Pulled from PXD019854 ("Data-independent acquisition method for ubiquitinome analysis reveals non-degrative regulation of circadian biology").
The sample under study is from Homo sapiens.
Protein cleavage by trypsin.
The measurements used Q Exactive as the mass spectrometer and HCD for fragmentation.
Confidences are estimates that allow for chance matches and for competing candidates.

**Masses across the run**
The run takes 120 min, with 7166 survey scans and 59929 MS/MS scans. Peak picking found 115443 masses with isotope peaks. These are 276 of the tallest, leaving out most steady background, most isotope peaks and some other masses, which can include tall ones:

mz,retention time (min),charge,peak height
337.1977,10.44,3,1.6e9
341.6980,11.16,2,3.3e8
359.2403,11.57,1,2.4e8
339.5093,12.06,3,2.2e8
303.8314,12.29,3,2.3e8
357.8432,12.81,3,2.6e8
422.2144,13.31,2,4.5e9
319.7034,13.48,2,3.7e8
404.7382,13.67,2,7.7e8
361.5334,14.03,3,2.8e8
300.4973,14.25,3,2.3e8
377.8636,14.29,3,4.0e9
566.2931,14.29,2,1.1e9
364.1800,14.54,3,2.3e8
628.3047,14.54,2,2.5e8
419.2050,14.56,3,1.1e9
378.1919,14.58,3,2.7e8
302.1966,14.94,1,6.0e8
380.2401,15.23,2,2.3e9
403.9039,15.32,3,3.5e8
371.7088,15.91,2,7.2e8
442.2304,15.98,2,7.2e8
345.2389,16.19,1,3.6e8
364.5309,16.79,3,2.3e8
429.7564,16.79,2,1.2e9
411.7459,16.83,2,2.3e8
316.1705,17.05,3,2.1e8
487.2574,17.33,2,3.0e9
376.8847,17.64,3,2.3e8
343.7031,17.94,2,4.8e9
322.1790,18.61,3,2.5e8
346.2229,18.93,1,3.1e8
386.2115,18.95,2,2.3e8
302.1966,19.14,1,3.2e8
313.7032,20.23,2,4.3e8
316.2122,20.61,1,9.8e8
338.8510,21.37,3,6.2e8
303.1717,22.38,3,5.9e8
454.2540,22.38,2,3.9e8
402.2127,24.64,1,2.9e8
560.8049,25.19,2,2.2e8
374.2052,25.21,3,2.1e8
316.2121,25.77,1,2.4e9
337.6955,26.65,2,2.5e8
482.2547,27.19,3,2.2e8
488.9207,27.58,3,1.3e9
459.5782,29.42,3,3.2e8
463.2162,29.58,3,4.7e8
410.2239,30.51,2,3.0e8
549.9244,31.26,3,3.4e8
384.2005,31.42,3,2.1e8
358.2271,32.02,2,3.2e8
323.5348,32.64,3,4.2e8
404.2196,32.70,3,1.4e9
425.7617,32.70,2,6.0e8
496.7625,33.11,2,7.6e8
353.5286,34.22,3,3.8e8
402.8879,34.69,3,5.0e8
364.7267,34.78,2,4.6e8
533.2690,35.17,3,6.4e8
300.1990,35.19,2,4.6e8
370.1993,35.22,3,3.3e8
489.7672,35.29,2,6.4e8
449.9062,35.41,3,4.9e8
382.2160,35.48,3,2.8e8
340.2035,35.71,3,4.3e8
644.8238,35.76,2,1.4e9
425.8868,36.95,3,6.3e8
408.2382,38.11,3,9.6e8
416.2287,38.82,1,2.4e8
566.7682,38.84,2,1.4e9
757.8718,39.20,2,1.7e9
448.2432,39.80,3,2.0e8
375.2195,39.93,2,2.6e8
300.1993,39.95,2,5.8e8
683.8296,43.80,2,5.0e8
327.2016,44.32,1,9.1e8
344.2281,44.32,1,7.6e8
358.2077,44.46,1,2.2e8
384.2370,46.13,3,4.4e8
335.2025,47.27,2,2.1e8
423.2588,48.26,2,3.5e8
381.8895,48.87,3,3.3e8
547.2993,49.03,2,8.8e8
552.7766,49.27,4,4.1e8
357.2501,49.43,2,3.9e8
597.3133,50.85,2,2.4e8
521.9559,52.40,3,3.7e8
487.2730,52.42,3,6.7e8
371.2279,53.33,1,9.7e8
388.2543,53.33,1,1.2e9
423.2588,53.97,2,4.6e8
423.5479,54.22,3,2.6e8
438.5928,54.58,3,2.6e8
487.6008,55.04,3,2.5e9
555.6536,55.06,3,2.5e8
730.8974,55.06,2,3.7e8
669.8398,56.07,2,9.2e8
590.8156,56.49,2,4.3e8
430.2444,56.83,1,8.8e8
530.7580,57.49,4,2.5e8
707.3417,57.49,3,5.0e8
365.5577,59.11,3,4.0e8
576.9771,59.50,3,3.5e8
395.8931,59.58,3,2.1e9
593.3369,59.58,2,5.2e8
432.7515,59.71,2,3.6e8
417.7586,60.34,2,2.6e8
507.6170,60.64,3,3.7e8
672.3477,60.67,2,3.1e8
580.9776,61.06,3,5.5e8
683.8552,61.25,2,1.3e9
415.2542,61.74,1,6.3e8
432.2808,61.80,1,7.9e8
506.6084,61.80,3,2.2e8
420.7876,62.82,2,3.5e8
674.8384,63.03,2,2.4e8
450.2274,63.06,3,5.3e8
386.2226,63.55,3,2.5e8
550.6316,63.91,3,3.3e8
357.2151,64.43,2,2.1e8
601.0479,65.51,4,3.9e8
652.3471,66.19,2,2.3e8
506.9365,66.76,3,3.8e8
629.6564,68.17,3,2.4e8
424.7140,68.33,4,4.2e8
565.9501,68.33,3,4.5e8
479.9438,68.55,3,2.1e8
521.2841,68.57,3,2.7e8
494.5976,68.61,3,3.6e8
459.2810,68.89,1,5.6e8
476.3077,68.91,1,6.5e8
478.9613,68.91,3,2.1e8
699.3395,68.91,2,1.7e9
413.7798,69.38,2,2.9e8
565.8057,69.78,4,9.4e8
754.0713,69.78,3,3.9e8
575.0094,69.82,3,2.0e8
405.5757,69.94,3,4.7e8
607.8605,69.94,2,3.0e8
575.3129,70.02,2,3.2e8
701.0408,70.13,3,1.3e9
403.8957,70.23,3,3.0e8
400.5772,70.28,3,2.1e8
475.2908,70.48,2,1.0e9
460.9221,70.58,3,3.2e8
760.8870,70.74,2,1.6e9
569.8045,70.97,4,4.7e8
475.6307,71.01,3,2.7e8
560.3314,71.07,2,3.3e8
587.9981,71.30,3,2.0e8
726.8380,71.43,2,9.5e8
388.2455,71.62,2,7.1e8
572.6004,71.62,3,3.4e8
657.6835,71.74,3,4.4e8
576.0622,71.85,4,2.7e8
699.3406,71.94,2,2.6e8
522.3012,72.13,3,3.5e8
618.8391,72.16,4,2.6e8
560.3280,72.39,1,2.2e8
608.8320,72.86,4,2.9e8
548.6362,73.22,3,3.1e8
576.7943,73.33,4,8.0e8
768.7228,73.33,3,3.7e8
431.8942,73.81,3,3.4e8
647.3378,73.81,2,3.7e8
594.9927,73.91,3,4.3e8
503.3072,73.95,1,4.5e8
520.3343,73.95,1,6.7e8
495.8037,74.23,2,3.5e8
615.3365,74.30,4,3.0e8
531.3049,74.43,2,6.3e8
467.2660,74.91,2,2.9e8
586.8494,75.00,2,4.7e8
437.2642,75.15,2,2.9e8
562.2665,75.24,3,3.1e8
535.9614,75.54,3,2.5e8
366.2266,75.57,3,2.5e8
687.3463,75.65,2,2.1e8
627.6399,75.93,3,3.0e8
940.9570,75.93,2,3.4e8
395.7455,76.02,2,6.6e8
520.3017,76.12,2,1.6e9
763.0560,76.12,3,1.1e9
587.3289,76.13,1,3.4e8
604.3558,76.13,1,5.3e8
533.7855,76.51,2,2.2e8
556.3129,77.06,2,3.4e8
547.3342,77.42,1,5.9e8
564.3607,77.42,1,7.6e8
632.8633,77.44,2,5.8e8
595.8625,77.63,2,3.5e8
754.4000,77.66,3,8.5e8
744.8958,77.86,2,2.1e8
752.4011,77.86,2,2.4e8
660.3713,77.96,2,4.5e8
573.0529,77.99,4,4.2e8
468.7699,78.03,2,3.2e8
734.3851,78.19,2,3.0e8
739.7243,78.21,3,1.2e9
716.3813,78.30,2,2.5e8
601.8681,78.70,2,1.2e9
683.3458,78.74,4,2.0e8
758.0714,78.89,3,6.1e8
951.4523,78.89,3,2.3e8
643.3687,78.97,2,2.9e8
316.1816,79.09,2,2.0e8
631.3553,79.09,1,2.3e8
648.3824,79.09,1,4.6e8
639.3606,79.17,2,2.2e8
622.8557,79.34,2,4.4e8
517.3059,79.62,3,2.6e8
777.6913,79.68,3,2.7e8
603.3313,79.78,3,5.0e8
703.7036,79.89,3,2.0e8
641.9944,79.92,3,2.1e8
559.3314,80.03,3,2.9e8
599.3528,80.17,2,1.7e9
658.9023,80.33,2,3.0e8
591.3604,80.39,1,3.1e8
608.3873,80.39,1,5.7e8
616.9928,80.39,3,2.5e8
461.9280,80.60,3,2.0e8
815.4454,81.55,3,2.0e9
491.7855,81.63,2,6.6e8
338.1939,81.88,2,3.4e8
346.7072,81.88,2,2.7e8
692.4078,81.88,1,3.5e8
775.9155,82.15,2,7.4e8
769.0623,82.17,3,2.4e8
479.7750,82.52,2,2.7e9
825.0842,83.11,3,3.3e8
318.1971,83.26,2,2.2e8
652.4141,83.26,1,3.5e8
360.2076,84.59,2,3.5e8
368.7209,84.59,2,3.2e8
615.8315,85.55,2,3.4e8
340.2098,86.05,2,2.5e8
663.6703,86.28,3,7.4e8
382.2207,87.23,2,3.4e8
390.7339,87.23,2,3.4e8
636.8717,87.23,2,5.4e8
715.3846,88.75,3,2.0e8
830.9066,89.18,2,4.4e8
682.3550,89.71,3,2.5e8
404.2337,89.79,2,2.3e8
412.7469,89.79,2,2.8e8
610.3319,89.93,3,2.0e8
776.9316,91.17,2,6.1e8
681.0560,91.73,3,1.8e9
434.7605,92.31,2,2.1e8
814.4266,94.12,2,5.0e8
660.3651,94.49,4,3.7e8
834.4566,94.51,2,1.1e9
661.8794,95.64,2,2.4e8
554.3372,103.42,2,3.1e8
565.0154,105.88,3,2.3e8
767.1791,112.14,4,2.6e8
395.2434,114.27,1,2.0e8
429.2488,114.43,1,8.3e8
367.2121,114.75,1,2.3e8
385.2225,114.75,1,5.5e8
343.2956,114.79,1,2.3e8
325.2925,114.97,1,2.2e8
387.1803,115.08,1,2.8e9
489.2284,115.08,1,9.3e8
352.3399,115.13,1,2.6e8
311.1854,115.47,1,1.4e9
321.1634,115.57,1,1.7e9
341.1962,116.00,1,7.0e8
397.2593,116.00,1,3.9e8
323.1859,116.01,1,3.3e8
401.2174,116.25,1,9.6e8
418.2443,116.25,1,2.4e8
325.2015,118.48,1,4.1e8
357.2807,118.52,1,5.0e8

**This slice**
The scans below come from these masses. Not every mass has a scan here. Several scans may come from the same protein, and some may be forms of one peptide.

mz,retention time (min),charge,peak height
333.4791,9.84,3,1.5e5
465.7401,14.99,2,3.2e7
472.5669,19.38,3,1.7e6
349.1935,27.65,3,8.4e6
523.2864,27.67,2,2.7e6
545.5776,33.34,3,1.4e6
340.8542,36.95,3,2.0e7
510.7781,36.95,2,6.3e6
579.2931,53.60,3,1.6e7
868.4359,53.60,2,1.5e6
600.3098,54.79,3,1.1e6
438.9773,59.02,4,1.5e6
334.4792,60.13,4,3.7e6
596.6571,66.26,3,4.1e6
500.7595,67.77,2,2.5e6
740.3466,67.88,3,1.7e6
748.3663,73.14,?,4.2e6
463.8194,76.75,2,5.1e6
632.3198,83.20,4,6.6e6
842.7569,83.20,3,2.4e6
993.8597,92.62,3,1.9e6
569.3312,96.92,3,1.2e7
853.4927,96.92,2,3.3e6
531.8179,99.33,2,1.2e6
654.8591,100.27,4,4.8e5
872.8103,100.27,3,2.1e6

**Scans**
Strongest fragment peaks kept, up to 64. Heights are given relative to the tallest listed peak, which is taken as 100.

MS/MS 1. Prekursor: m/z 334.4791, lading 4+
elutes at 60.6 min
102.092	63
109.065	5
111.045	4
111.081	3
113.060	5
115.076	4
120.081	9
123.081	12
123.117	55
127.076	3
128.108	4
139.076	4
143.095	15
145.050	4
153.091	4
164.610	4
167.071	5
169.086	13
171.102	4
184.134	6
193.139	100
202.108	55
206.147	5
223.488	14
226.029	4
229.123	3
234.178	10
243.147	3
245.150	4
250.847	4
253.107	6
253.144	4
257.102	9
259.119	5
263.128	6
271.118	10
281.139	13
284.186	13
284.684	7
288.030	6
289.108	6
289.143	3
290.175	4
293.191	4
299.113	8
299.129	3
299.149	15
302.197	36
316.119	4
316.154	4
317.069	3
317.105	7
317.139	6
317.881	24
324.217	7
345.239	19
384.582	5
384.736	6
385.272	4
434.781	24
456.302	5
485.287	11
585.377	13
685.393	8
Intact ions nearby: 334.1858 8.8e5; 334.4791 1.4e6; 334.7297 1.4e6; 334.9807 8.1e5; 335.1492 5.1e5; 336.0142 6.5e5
Matched peaks: none made
Shortlist: no confident match

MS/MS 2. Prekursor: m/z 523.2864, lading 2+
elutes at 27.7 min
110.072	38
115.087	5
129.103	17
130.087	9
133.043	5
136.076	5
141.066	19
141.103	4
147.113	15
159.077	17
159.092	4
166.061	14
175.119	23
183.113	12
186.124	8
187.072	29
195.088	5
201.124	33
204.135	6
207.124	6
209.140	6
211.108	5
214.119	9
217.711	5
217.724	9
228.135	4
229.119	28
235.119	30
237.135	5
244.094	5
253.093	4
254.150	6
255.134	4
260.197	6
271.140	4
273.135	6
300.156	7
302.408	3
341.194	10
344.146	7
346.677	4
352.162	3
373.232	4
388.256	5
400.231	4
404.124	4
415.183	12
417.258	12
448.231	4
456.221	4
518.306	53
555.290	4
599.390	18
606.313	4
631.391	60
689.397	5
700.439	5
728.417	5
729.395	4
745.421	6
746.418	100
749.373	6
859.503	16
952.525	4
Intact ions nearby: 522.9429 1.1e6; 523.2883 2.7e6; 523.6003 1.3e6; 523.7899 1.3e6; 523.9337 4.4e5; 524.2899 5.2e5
Matched peaks: 159.077 is a2 | 175.119 is y1 | 187.072 is b2 | 201.124 is internal DI-CO | 229.119 is internal DI | 300.156 is b3 | 344.146 is internal DID | 400.231 is y2-NH3 | 415.183 is b4 | 417.258 is y2 | 518.306 is y3 | 631.391 is y4 | 729.395 is y5-NH3 | 746.418 is y5 | 859.503 is y6
Shortlist: {"ADIDLTK[GG]R": "85%", "ADLDITK[GG]R": "10%"}
The I/L forms fit the peaks equally well.
From: Small ribosomal subunit protein uS13 (RPS18, P62269) (or a close relative)

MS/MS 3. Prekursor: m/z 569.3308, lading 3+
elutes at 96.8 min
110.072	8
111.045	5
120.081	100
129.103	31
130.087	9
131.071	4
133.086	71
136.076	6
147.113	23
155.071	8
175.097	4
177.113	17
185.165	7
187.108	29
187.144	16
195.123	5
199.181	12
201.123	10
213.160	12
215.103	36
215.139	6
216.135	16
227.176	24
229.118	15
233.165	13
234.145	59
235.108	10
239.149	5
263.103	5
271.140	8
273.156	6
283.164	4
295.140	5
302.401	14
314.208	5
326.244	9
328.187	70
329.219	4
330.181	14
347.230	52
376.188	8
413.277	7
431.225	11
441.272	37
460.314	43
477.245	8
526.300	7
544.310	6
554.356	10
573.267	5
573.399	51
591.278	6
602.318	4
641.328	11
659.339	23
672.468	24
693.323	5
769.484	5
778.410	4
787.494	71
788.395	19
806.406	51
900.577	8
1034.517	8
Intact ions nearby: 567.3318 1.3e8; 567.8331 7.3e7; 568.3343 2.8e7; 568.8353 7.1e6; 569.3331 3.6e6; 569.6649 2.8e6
Matched peaks: 120.081 is immonium F | 129.103 is y1-H2O | 130.087 is y1-NH3 | 147.113 is y1 | 185.165 is internal VL-CO | 187.108 is internal DV-CO | 187.144 is internal TL-CO | 199.181 is internal LL-CO | 201.123 is internal LS | 213.160 is internal VL | 215.103 is internal DV | 215.139 is internal TL | 216.135 is y2-H2O | 227.176 is internal LL | 229.118 is internal LD | 234.145 is y2 | 235.108 is internal DF-CO | 263.103 is internal DF | 314.208 is internal LLS | 326.244 is internal VLL | 328.187 is internal IDV | 329.219 is y3-H2O | 330.181 is b2 | 347.230 is y3 | 376.188 is internal LDF | 431.225 is b3 | 441.272 is internal IDVL | 460.314 is y4 | 526.300 is b4-H2O | 544.310 is b4 | 573.399 is y5 | 641.328 is b5-H2O | 659.339 is b5 | 672.468 is y6 | 769.484 is y7-H2O | 778.410 is a6 | 787.494 is y7 | 788.395 is b6-H2O | 806.406 is b6 | 900.577 is y8 | 1034.517 is b8
Shortlist: {"SK[GG]TLDFIDVLLLSK": "99%"}
From: Cytochrome P450 4F11 (CYP4F11, Q9HBI6) (or a close relative)

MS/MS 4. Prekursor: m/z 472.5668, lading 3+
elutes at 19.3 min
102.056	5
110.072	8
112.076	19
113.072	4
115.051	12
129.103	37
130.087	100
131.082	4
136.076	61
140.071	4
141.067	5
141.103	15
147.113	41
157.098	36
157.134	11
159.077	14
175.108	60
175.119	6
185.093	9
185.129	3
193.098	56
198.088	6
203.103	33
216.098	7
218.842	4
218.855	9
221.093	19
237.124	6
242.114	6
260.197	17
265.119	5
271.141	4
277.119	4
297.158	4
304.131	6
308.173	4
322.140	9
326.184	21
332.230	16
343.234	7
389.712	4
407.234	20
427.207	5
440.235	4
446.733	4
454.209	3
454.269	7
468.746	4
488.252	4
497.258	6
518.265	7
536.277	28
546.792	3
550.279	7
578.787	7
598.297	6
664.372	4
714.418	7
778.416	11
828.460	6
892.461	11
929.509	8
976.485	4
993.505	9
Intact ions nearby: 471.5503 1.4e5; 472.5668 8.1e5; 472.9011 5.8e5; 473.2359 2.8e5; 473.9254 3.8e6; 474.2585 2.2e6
Matched peaks: 102.056 is immonium E | 129.103 is y1-H2O | 130.087 is y1-NH3 | 131.082 is internal TG-CO | 136.076 is immonium Y | 141.067 is internal TG-H2O | 147.113 is y1 | 159.077 is internal TG | 175.108 is a2 | 185.093 is b2-H2O | 193.098 is internal GY-CO | 198.088 is internal TN-H2O | 203.103 is b2 | 216.098 is internal TN | 221.093 is internal GY | 237.124 is internal YT-CO | 242.114 is b3-H2O | 260.197 is y2 | 265.119 is internal YT | 304.131 is internal TGY-H2O | 322.140 is internal TGY | 343.234 is y3-CH4SO | 389.712 is y5++ | 407.234 is y3 | 446.733 is y6++ | 488.252 is y7-H2O++ | 497.258 is y7++ | 518.265 is y4-H2O | 536.277 is y4 | 546.792 is y8-CH4SO++ | 578.787 is y8++ | 598.297 is y9-H2O++ | 714.418 is y5-CH4SO | 778.416 is y5 | 828.460 is y6-CH4SO | 892.461 is y6 | 929.509 is y7-CH4SO | 976.485 is y7-NH3 | 993.505 is y7
Shortlist: {"TTGYTNK[GG]EM[Oxidation]LK": "99%"}
From: 3'-5' RNA helicase YTHDC2 (YTHDC2, Q9H6S0)

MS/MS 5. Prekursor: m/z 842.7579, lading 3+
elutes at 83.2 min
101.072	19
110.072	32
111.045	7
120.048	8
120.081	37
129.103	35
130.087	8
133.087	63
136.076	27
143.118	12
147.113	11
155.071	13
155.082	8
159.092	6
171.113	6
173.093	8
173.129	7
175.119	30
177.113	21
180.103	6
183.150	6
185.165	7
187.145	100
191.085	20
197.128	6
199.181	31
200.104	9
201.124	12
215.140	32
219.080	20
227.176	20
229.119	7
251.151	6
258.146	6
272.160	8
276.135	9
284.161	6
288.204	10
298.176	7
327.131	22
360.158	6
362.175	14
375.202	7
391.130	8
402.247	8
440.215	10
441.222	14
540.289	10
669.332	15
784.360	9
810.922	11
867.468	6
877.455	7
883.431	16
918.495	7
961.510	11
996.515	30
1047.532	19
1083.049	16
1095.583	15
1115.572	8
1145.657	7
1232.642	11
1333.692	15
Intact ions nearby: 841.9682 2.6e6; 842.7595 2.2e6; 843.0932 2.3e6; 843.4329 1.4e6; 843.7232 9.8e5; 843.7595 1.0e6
Matched peaks: 110.072 is immonium H | 173.129 is internal LS-CO | 175.119 is y1 | 187.145 is a2 | 191.085 is internal M[Oxidation]A-CO | 197.128 is b2-H2O | 201.124 is internal LS | 215.140 is b2 | 219.080 is internal M[Oxidation]A | 229.119 is internal EV | 298.176 is b3-CH4SO | 362.175 is b3 | 391.130 is internal M[Oxidation]AGD | 441.222 is y3 | 540.289 is y4 | 669.332 is y5 | 784.360 is y6 | 810.922 is y14++ | 867.468 is y15++ | 883.431 is y7 | 961.510 is y17++ | 996.515 is y8 | 1047.532 is y19++ | 1083.049 is y20++ | 1095.583 is y9 | 1232.642 is y10 | 1333.692 is y11
Shortlist: {"TLM[Oxidation]AGDSTLSTVTHVIVDEVHER": "99%"}
From: 3'-5' RNA helicase YTHDC2 (YTHDC2, Q9H6S0)

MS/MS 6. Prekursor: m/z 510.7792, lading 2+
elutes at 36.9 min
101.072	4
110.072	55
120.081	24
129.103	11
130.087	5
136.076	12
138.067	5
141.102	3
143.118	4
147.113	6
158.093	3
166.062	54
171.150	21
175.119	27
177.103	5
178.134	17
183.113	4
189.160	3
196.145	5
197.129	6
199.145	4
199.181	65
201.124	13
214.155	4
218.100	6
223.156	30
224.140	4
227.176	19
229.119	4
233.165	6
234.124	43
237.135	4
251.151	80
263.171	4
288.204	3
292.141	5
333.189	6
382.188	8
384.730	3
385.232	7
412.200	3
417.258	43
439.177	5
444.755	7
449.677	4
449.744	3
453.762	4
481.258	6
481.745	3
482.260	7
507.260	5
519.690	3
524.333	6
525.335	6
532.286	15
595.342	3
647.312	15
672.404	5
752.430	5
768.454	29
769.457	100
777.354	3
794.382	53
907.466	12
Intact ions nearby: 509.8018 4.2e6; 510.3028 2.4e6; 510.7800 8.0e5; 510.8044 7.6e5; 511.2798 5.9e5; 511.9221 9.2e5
Matched peaks: 120.081 is immonium F | 158.093 is y1-NH3 | 175.119 is y1 | 199.181 is a2 | 227.176 is b2 | 417.258 is y2 | 532.286 is y3 | 647.312 is y4 | 777.354 is y5-NH3 | 794.382 is y5 | 907.466 is y6
Shortlist: {"ILFDDK[GG]R": "98%"}
From: 3'-5' RNA helicase YTHDC2 (YTHDC2, Q9H6S0)

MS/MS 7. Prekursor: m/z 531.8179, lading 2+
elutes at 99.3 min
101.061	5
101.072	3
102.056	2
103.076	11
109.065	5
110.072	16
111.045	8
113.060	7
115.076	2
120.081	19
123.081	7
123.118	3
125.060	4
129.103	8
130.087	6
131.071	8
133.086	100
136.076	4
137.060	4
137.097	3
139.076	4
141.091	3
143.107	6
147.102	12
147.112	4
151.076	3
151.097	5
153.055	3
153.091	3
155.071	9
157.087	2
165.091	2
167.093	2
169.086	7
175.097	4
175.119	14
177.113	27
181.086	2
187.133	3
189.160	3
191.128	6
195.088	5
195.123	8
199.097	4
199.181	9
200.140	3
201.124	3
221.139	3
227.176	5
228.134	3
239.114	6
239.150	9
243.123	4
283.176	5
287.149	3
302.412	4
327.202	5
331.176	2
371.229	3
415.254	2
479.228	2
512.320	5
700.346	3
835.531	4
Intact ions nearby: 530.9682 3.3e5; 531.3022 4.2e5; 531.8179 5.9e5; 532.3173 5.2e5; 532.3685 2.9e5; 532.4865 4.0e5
Matched peaks: none made
Shortlist: unknown

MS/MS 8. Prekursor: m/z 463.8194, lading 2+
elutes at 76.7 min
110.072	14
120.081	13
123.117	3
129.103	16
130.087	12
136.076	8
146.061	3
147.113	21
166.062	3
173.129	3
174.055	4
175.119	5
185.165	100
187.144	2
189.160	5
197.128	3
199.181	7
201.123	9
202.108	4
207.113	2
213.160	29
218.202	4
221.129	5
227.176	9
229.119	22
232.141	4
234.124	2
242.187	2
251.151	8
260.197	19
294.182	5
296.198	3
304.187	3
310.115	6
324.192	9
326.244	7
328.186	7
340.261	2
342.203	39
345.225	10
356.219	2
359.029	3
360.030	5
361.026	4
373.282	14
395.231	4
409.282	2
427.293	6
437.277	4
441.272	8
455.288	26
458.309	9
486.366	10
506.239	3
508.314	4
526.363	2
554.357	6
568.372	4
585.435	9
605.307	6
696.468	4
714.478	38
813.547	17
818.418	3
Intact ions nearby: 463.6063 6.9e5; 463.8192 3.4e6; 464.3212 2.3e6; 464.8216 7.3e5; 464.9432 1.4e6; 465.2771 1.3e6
Matched peaks: 129.103 is y1-H2O | 130.087 is y1-NH3 | 147.113 is y1 | 185.165 is a2 | 199.181 is internal LL-CO | 201.123 is internal VE-CO | 213.160 is b2 | 227.176 is internal LL | 229.119 is internal VE | 242.187 is y2-H2O | 260.197 is y2 | 324.192 is b3-H2O | 326.244 is internal VLL | 328.186 is internal VEV | 340.261 is internal LLI | 342.203 is b3 | 373.282 is y3 | 441.272 is b4 | 455.288 is internal EVLL | 486.366 is y4 | 526.363 is a5 | 554.357 is b5 | 585.435 is y5 | 696.468 is y6-H2O | 714.478 is y6 | 813.547 is y7
Shortlist: {"IVEVLLIK": "99%"}
From: RNA binding motif protein, X-linked-like-1 (RBMXL1, Q96E39)
Further peaks fit a co-eluting peptide: DGHPVVVNILIGR, 3+, precursor 463.61. Ions: 175.119 is y1 | 232.141 is y2 | 310.115 is b3 | 345.225 is y3 | 458.309 is y4 | 506.239 is b5 | 605.307 is b6 | 818.418 is b8

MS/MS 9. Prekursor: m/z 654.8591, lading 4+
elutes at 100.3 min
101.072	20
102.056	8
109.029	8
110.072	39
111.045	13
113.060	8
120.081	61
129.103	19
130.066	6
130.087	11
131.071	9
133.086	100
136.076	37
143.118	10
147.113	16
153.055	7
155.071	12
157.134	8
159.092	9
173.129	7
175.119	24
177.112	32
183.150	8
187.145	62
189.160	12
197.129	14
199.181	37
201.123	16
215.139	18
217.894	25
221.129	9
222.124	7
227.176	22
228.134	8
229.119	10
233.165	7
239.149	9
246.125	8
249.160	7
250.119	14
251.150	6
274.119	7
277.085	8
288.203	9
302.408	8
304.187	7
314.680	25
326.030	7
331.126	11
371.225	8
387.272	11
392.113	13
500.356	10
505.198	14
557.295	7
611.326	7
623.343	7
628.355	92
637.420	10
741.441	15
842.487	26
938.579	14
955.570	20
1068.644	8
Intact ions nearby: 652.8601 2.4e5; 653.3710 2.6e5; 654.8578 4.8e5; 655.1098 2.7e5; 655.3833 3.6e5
Matched peaks: 101.072 is immonium Q | 102.056 is immonium E | 120.081 is immonium F | 175.119 is y1 | 199.181 is a2 | 227.176 is b2 | 314.680 is y4++ | 331.126 is internal SQD | 371.225 is y5++ | 392.113 is internal M[Oxidation]ED | 505.198 is internal IM[Oxidation]ED | 557.295 is b5 | 611.326 is y4-NH3 | 628.355 is y4 | 741.441 is y5 | 842.487 is y6 | 955.570 is y7
Shortlist: {"LLSQDFVQIM[Oxidation]EDIILTLPK[GG]NR": "90%"}
From: Probable ATP-dependent RNA helicase DDX6 (DDX6, P26196)

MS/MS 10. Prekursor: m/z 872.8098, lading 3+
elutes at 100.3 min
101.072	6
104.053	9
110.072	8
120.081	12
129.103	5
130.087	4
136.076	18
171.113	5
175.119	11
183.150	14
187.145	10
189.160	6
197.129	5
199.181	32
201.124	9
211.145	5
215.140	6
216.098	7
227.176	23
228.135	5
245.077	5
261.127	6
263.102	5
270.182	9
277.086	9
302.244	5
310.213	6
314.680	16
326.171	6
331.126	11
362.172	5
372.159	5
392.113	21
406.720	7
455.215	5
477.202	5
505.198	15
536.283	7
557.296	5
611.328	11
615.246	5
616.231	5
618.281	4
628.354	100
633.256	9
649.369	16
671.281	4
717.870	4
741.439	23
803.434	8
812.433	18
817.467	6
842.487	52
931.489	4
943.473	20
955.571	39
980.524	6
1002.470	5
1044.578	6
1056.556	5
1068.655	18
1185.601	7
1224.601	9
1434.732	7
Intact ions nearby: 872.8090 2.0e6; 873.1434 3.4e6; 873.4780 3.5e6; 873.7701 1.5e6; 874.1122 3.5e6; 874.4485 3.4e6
Same neutral mass as scan 9, at another charge and at about the same time. The peaks in common include scan 9's b2, b5, y1, y4, y4++, y5, y6 and y7.
Matched peaks: 101.072 is immonium Q | 104.053 is immonium M | 120.081 is immonium F | 175.119 is y1 | 183.150 is internal LP-CO | 187.145 is internal LT-CO | 197.129 is internal LT-H2O | 199.181 is a2 | 201.124 is internal LS | 211.145 is internal LP | 215.140 is internal LT | 216.098 is internal SQ | 227.176 is b2 | 228.135 is internal VQ | 245.077 is internal ED | 261.127 is internal IM[Oxidation] | 263.102 is internal DF | 277.086 is internal M[Oxidation]E | 314.680 is y4++ | 331.126 is internal SQD | 362.172 is internal DFV | 392.113 is internal M[Oxidation]ED | 505.198 is internal IM[Oxidation]ED | 557.296 is b5 | 611.328 is y4-NH3 | 628.354 is y4 | 741.439 is y5 | 803.434 is b7 | 842.487 is y6 | 931.489 is b8 | 955.571 is y7 | 1044.578 is b9 | 1068.655 is y8
Shortlist: {"LLSQDFVQIM[Oxidation]EDIILTLPK[GG]NR": "99%"}
From: Probable ATP-dependent RNA helicase DDX6 (DDX6, P26196)

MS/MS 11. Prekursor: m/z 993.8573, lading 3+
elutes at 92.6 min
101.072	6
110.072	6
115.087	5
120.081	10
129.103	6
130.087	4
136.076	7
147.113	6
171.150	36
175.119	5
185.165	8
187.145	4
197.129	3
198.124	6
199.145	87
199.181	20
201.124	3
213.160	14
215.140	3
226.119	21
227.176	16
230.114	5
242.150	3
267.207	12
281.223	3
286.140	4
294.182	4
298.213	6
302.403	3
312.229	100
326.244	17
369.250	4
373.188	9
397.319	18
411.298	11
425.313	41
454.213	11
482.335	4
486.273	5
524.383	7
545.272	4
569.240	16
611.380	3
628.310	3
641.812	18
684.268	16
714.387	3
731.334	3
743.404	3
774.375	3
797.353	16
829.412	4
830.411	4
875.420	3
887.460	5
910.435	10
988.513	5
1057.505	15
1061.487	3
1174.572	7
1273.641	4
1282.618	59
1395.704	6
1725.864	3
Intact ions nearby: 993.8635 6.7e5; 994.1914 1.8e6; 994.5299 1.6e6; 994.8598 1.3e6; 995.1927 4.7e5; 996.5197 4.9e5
Matched peaks: 101.072 is immonium Q | 120.081 is immonium F | 129.103 is y1-H2O | 130.087 is y1-NH3 | 147.113 is y1 | 171.150 is a2 | 185.165 is internal VL-CO | 198.124 is internal PQ-CO | 199.145 is b2 | 199.181 is internal LI-CO | 213.160 is internal VL | 226.119 is internal PQ | 227.176 is internal LI | 230.114 is internal TQ | 242.150 is internal QI | 286.140 is internal VGE | 294.182 is y2 | 312.229 is b3 | 326.244 is internal VLI | 373.188 is internal PQF | 397.319 is a4 | 425.313 is b4 | 454.213 is y3 | 486.273 is internal IPQF | 524.383 is b5 | 569.240 is y4 | 641.812 is y10++ | 684.268 is y5 | 714.387 is internal PQFLLD | 797.353 is y6 | 910.435 is y7 | 1057.505 is y8 | 1282.618 is y10 | 1395.704 is y11 | 1725.864 is y14
Shortlist: {"VVLIVGETGSGK[GG]TTQIPQFLLDDC[Carbamidomethyl]FK": "99%"}
From: 3'-5' RNA helicase YTHDC2 (YTHDC2, Q9H6S0)

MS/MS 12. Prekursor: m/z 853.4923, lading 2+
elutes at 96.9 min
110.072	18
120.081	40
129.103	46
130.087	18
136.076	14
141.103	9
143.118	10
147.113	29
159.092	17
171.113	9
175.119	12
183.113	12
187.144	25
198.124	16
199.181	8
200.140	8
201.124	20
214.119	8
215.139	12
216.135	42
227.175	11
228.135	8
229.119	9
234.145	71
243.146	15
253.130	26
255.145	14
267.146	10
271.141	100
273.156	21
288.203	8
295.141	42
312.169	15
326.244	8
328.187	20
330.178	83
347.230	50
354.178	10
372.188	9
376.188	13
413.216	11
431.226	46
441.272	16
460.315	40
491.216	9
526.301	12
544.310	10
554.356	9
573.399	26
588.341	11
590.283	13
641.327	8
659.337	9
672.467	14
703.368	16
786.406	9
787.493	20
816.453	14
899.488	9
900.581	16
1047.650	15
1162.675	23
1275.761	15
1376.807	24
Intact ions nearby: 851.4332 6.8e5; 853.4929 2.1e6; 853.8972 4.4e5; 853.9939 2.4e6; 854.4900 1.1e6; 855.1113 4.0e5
Same neutral mass as scan 3, in a different charge state and at about the same time. Recurring here: scan 3's y1, y2, y3, y4, y5, y6, y7 and y8.
Matched peaks: 120.081 is immonium F | 129.103 is y1-H2O | 130.087 is y1-NH3 | 147.113 is y1 | 183.113 is internal LS-H2O | 187.144 is internal TL-CO | 199.181 is internal LL-CO | 201.124 is internal LS | 215.139 is internal TL | 216.135 is y2-H2O | 227.175 is internal LL | 229.119 is internal LD | 234.145 is y2 | 312.169 is b2-H2O | 326.244 is internal VLL | 328.187 is internal IDV | 330.178 is b2 | 347.230 is y3 | 376.188 is internal LDF | 413.216 is b3-H2O | 431.226 is b3 | 441.272 is internal IDVL | 460.315 is y4 | 491.216 is internal DFID | 526.301 is b4-H2O | 544.310 is b4 | 573.399 is y5 | 641.327 is b5-H2O | 659.337 is b5 | 672.467 is y6 | 787.493 is y7 | 900.581 is y8 | 1047.650 is y9 | 1162.675 is y10 | 1275.761 is y11 | 1376.807 is y12
Shortlist: {"SK[GG]TLDFIDVLLLSK": "99%"}
From: Cytochrome P450 4F11 (CYP4F11, Q9HBI6) (or a close relative)

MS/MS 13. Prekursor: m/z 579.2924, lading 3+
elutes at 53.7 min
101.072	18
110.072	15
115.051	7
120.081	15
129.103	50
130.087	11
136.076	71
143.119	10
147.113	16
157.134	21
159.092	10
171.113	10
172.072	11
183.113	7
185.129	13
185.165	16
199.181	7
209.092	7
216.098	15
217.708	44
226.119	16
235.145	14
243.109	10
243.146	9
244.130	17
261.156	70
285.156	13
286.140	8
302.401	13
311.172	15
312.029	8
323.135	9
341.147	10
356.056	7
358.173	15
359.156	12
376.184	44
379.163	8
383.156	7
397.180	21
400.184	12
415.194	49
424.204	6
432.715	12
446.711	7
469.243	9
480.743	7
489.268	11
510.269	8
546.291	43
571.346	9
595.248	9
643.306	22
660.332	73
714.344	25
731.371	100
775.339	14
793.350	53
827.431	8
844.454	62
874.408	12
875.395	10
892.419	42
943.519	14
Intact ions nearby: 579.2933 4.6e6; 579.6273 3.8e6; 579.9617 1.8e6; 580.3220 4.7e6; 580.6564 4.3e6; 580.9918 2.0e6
Matched peaks: 101.072 is immonium Q | 129.103 is y1-H2O | 130.087 is y1-NH3 | 136.076 is immonium Y | 143.119 is internal GL-CO | 147.113 is y1 | 157.134 is internal LA-CO | 171.113 is internal GL | 172.072 is internal NG | 185.129 is internal LA | 216.098 is internal SQ | 243.109 is internal ANG | 243.146 is y2-H2O | 244.130 is y2-NH3 | 261.156 is y2 | 285.156 is internal NGL | 286.140 is internal GLD | 358.173 is y3-H2O | 359.156 is y3-NH3 | 376.184 is y3 | 379.163 is internal YSQ | 397.180 is b6++ | 400.184 is internal NGLD | 415.194 is b3 | 446.711 is b7++ | 489.268 is y4 | 546.291 is y5 | 643.306 is y6-NH3 | 660.332 is y6 | 714.344 is y7-NH3 | 731.371 is y7 | 775.339 is b6-H2O | 793.350 is b6 | 827.431 is y8-NH3 | 844.454 is y8 | 874.408 is b7-H2O | 875.395 is b7-NH3 | 892.419 is b7 | 943.519 is y9
Shortlist: {"DGK[GG]YSQVLANGLDNK": "99%"}
From: Small ribosomal subunit protein uS13 (RPS18, P62269)

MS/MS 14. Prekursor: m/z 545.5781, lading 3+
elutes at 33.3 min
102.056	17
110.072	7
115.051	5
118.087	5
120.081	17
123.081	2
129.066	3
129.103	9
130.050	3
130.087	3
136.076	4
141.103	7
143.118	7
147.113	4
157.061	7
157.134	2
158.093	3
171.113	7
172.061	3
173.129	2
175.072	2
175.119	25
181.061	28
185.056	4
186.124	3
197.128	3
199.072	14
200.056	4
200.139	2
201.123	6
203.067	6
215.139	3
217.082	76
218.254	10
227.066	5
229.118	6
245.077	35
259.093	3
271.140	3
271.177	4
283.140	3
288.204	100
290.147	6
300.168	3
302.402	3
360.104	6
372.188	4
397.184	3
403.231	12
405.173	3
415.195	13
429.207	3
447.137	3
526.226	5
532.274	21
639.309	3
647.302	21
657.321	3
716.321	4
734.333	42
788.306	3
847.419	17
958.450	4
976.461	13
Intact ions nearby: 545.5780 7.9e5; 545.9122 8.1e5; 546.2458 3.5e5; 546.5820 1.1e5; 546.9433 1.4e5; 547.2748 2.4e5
Matched peaks: 102.056 is immonium E | 158.093 is y1-NH3 | 173.129 is internal LS-CO | 175.072 is internal SD-CO | 175.119 is y1 | 185.056 is internal SD-H2O | 201.123 is internal LS | 203.067 is internal SD | 217.082 is a2 | 227.066 is b2-H2O | 229.118 is internal DI | 245.077 is b2 | 271.177 is y2-NH3 | 288.204 is y2 | 300.168 is internal GK[GG] | 360.104 is b3 | 372.188 is internal K[GG]E | 403.231 is y3 | 415.195 is internal DGK[GG] | 429.207 is internal GK[GG]E | 447.137 is internal SDED | 532.274 is y4 | 647.302 is y5 | 716.321 is y6-H2O | 734.333 is y6 | 788.306 is b6 | 847.419 is y7 | 958.450 is y8-H2O | 976.461 is y8
Shortlist: {"DEDGK[GG]ELSDEDIR": "99%"}
From: Cytochrome P450 4F11 (CYP4F11, Q9HBI6) (or a close relative)

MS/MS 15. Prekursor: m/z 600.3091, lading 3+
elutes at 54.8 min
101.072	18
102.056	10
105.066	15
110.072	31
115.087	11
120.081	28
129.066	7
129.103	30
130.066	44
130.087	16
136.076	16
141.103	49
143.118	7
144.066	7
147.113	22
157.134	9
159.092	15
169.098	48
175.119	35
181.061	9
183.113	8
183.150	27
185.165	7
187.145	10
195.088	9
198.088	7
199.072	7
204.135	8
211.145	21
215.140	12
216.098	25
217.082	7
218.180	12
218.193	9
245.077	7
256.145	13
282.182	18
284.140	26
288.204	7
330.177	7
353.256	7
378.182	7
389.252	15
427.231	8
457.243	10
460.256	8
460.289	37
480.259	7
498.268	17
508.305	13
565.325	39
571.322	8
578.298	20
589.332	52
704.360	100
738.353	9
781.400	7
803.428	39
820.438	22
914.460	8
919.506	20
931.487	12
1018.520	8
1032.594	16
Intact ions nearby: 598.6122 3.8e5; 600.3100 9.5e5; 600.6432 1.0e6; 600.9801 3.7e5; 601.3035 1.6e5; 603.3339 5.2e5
Matched peaks: 101.072 is immonium Q | 102.056 is immonium E | 141.103 is a2 | 159.092 is immonium W | 169.098 is b2 | 175.119 is y1 | 187.145 is internal TI-CO | 198.088 is internal SQ-H2O | 215.140 is internal TI | 216.098 is internal SQ | 217.082 is internal DE-CO | 245.077 is internal DE | 256.145 is internal PW-CO | 284.140 is internal PW | 288.204 is y2 | 330.177 is internal SK[GG] | 389.252 is y3 | 427.231 is internal PSK[GG] | 457.243 is y8-H2O++ | 460.289 is y4 | 480.259 is b4-H2O | 498.268 is b4 | 571.322 is y5-H2O | 578.298 is b5-NH3 | 589.332 is y5 | 704.360 is y6 | 781.400 is b6 | 803.428 is y7 | 914.460 is y8-NH3 | 931.487 is y8 | 1018.520 is y9
Shortlist: {"APSK[GG]PWSQVDEATIR": "99%"}
From: 3'-5' RNA helicase YTHDC2 (YTHDC2, Q9H6S0)

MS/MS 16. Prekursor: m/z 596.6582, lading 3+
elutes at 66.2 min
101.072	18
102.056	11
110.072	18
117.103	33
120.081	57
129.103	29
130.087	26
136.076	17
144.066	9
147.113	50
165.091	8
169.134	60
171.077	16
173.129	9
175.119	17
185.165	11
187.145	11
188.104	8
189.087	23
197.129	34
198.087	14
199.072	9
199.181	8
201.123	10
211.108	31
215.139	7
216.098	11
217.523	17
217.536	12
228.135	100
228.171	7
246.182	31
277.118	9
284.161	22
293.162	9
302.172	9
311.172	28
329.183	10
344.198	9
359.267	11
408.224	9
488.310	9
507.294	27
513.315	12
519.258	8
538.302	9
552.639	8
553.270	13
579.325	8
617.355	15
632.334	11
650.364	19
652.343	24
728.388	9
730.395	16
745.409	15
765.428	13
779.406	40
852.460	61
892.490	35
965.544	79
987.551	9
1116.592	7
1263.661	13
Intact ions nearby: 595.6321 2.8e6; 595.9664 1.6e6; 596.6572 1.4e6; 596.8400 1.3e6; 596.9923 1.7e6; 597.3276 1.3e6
Matched peaks: 101.072 is a1 | 102.056 is immonium E | 120.081 is immonium F | 129.103 is y1-H2O | 130.087 is y1-NH3 | 147.113 is y1 | 188.104 is a2 | 198.087 is b2-H2O | 199.072 is b2-NH3 | 216.098 is b2 | 228.171 is y2-H2O | 246.182 is y2 | 311.172 is b3-H2O | 329.183 is b3 | 344.198 is internal PVF | 359.267 is y3 | 408.224 is b4-H2O | 488.310 is y4 | 507.294 is b5-H2O | 519.258 is internal FEK[GG] | 617.355 is y5 | 632.334 is y9++ | 728.388 is y6-NH3 | 730.395 is y11++ | 745.409 is y6 | 987.551 is y7 | 1116.592 is y8 | 1263.661 is y9
Shortlist: {"QSLPVFEK[GG]QEEIVK": "99%"}
From: 3'-5' RNA helicase YTHDC2 (YTHDC2, Q9H6S0)

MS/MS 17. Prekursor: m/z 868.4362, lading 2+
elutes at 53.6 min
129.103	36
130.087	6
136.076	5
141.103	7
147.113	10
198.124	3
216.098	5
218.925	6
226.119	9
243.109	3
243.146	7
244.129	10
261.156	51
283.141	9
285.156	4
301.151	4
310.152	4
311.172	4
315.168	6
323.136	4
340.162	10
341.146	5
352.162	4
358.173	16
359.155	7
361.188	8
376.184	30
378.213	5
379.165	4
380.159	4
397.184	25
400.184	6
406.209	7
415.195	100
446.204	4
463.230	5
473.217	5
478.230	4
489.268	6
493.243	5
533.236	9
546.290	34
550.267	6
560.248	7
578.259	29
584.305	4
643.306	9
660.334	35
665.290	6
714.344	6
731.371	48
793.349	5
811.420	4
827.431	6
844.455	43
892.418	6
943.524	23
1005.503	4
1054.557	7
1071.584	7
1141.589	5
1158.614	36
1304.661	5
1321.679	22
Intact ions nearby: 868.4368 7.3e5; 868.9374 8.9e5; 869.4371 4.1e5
Same neutral mass as scan 13, at another charge and at about the same time. The peaks in common include scan 13's y2, y3, y4, y5, y6, y7, y8 and y9.
Matched peaks: 129.103 is y1-H2O | 130.087 is y1-NH3 | 136.076 is immonium Y | 147.113 is y1 | 216.098 is internal SQ | 243.109 is internal ANG | 243.146 is y2-H2O | 244.129 is y2-NH3 | 261.156 is y2 | 285.156 is internal NGL | 315.168 is internal SQV | 358.173 is y3-H2O | 359.155 is y3-NH3 | 376.184 is y3 | 378.213 is internal K[GG]Y-CO | 379.165 is internal YSQ | 397.184 is b3-H2O | 400.184 is internal NGLD | 406.209 is internal K[GG]Y | 415.195 is b3 | 463.230 is internal GK[GG]Y | 478.230 is internal YSQV | 489.268 is y4 | 493.243 is internal K[GG]YS | 546.290 is y5 | 550.267 is a4 | 560.248 is b4-H2O | 578.259 is b4 | 643.306 is y6-NH3 | 660.334 is y6 | 665.290 is b5 | 714.344 is y7-NH3 | 731.371 is y7 | 793.349 is b6 | 827.431 is y8-NH3 | 844.455 is y8 | 892.418 is b7 | 943.524 is y9 | 1005.503 is b8 | 1054.557 is y10-NH3 | 1071.584 is y10 | 1141.589 is y11-NH3 | 1158.614 is y11 | 1304.661 is y12-NH3 | 1321.679 is y12
Shortlist: {"DGK[GG]YSQVLANGLDNK": "98%"}
From: Small ribosomal subunit protein uS13 (RPS18, P62269)

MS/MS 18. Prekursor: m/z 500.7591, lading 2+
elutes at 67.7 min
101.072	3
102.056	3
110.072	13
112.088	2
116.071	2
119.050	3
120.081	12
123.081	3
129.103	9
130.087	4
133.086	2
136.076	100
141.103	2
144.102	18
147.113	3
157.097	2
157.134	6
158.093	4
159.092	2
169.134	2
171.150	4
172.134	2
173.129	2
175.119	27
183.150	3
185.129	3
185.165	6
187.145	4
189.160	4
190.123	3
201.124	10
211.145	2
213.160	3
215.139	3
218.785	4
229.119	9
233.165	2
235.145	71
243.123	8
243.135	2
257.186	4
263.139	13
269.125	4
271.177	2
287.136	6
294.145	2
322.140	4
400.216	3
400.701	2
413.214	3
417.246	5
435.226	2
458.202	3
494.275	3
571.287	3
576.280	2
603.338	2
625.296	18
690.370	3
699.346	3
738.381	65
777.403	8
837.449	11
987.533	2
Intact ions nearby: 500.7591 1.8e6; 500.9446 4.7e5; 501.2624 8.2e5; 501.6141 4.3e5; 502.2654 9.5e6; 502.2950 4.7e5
Matched peaks: none made
Shortlist: no peptide assigned

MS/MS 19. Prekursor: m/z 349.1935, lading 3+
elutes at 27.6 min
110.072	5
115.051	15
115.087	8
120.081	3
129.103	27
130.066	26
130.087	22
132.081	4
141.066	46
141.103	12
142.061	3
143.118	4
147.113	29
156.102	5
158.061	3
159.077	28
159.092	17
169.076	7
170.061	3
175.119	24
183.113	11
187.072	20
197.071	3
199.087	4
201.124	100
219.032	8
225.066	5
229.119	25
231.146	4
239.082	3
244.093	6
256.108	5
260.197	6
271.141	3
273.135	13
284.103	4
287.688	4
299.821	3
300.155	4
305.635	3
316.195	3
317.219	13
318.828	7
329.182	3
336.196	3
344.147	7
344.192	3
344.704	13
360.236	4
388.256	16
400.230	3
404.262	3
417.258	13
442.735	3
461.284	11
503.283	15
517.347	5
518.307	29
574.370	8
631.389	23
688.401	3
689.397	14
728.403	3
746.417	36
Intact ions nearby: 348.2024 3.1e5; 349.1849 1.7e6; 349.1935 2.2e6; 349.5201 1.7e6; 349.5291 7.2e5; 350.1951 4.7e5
Same neutral mass as scan 2, in a different charge state and at about the same time. Shared peaks include that scan's b2, b3, y1, y2, y3, y4 and y5.
Matched peaks: 159.077 is a2 | 175.119 is y1 | 187.072 is b2 | 300.155 is b3 | 316.195 is y4++ | 344.147 is internal DID | 400.230 is y2-NH3 | 417.258 is y2 | 518.307 is y3 | 631.389 is y4 | 728.403 is y5-H2O | 746.417 is y5
Shortlist: {"ADIDLTK[GG]R": "85%", "ADLDITK[GG]R": "10%"}
The I/L forms fit the peaks equally well.
From: Small ribosomal subunit protein uS13 (RPS18, P62269) (or a close relative)

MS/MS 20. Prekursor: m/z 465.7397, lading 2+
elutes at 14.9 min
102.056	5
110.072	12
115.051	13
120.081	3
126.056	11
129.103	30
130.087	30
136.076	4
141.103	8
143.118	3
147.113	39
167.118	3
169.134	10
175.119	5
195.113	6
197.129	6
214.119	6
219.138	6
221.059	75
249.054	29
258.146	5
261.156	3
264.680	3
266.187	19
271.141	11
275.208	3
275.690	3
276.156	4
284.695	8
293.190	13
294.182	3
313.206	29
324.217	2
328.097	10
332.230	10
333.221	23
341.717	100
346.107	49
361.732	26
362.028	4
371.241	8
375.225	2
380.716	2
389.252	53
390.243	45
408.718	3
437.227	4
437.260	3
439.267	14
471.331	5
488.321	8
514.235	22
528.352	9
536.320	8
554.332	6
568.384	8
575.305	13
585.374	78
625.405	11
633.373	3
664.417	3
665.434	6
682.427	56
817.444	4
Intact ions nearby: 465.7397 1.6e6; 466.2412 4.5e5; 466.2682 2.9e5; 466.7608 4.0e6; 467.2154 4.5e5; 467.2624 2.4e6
Matched peaks: none made
Shortlist: not identified

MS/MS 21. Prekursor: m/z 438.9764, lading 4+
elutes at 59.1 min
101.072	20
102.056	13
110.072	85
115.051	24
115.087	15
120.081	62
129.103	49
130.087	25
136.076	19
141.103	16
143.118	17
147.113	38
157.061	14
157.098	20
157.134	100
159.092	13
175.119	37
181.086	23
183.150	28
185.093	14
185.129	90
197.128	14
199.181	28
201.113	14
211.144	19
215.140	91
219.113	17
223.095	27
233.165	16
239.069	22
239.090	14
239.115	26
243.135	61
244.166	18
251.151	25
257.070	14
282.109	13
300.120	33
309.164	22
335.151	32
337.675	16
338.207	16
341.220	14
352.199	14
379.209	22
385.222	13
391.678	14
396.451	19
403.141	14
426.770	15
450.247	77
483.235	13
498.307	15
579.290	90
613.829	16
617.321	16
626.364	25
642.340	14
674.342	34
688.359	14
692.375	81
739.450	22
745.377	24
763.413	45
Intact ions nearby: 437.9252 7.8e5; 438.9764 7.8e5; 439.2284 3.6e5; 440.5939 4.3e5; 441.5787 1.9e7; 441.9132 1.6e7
Matched peaks: 110.072 is immonium H | 120.081 is immonium F | 175.119 is y1 | 183.150 is a2 | 211.144 is b2 | 335.151 is y2 | 337.675 is y4++ | 674.342 is y4 | 745.377 is y5
Shortlist: {"LPSDPFTHLAPK[GG]C[Carbamidomethyl]R": "90%"}
From: Endoribonuclease Dicer (DICER1, Q9UPY3)

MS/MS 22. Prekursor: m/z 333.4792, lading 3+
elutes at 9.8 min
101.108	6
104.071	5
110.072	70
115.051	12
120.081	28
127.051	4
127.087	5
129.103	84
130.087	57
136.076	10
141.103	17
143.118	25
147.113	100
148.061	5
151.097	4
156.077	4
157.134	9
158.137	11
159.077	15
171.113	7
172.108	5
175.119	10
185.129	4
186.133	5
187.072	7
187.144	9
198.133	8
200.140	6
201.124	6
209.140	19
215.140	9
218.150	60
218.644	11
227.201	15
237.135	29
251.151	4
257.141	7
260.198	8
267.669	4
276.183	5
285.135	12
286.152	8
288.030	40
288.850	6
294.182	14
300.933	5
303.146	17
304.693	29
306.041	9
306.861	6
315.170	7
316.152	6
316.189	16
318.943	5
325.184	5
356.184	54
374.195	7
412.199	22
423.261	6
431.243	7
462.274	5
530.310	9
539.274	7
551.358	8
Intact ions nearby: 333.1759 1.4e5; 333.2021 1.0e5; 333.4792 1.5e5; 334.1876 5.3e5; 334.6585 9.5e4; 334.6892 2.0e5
Matched peaks: none made
Shortlist: unassigned

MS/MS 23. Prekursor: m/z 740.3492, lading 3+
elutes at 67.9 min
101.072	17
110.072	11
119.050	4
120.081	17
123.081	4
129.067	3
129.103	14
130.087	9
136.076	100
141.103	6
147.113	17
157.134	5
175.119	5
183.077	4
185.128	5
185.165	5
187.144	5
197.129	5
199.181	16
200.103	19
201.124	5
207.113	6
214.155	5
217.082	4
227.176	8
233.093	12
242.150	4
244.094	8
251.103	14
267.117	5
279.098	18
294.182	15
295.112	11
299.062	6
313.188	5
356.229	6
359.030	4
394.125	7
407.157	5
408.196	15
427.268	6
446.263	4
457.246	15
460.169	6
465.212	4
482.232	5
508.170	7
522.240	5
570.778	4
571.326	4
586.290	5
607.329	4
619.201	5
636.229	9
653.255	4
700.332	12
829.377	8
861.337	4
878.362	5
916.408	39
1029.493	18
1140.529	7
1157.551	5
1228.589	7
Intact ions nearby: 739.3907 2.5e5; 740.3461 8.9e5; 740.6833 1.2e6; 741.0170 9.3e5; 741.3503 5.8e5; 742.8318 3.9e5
Matched peaks: 101.072 is immonium Q | 120.081 is immonium F | 129.103 is y1-H2O | 130.087 is y1-NH3 | 136.076 is immonium Y | 147.113 is y1 | 157.134 is internal LA-CO | 185.128 is internal LA | 200.103 is internal AQ | 201.124 is internal LS | 214.155 is internal QL-CO | 217.082 is internal SE | 242.150 is internal QL | 244.094 is internal EN | 251.103 is a2 | 279.098 is b2 | 294.182 is y2 | 313.188 is internal LAQ | 356.229 is internal K[GG]L | 394.125 is b3 | 407.157 is internal NEY | 427.268 is internal K[GG]LA | 457.246 is y3 | 460.169 is internal SENE | 508.170 is b4 | 586.290 is y4 | 619.201 is b5-NH3 | 636.229 is b5 | 700.332 is y5 | 829.377 is y6 | 861.337 is b6-NH3 | 878.362 is b6 | 916.408 is y7 | 1029.493 is y8 | 1140.529 is y9-NH3 | 1157.551 is y9 | 1228.589 is y10
Shortlist: {"YDDNQK[GG]LAQLSENEYFK": "99%"}
From: E3 ubiquitin-protein ligase CBL-B (CBLB, Q13191)

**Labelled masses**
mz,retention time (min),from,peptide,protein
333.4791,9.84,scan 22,unassigned,-
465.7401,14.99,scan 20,unassigned,-
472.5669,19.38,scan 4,TTGYTNK[GG]EM[Oxidation]LK,YTHDC2
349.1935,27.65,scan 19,ADIDLTK[GG]R,RPS18 (or a close relative)
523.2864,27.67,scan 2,ADIDLTK[GG]R,RPS18 (or a close relative)
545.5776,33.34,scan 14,DEDGK[GG]ELSDEDIR,CYP4F11 (or a close relative)
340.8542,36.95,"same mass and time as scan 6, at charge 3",ILFDDK[GG]R,YTHDC2
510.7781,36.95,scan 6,ILFDDK[GG]R,YTHDC2
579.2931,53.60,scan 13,DGK[GG]YSQVLANGLDNK,RPS18
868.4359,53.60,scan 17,DGK[GG]YSQVLANGLDNK,RPS18
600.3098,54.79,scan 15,APSK[GG]PWSQVDEATIR,YTHDC2
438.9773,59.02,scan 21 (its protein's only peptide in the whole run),LPSDPFTHLAPK[GG]C[Carbamidomethyl]R,DICER1 (rests on one peptide)
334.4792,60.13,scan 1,unassigned,-
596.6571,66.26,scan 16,QSLPVFEK[GG]QEEIVK,YTHDC2
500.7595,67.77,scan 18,unassigned,-
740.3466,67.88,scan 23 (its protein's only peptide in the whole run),YDDNQK[GG]LAQLSENEYFK,CBLB (rests on one peptide)
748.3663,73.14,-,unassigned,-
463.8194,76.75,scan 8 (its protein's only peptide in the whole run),IVEVLLIK,RBMXL1 (rests on one peptide)
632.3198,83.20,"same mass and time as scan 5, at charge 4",TLM[Oxidation]AGDSTLSTVTHVIVDEVHER,YTHDC2
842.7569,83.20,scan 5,TLM[Oxidation]AGDSTLSTVTHVIVDEVHER,YTHDC2
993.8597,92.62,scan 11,VVLIVGETGSGK[GG]TTQIPQFLLDDC[Carbamidomethyl]FK,YTHDC2
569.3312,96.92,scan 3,SK[GG]TLDFIDVLLLSK,CYP4F11 (or a close relative)
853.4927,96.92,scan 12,SK[GG]TLDFIDVLLLSK,CYP4F11 (or a close relative)
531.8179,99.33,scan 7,unassigned,-
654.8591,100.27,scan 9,LLSQDFVQIM[Oxidation]EDIILTLPK[GG]NR,DDX6
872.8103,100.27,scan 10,LLSQDFVQIM[Oxidation]EDIILTLPK[GG]NR,DDX6

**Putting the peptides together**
- Scans 2, 13, 17 and 19: 2 peptides of Small ribosomal subunit protein uS13 (RPS18, P62269). These scans cover residues 48-55 and 92-106 of its 152 residues. 1 of the peptides could also come from a close relative.
- Scans 3, 12 and 14: 2 peptides of Cytochrome P450 4F11 (CYP4F11, Q9HBI6). These scans cover residues 293-319 of its 524 residues. Each could also come from a close relative.
- Scans 4, 5, 6, 11, 15 and 16: 6 peptides of 3'-5' RNA helicase YTHDC2 (YTHDC2, Q9H6S0). These scans cover residues 191-204, 211-236, 299-321, 386-396, 642-648 and 1140-1154 of its 1430 residues.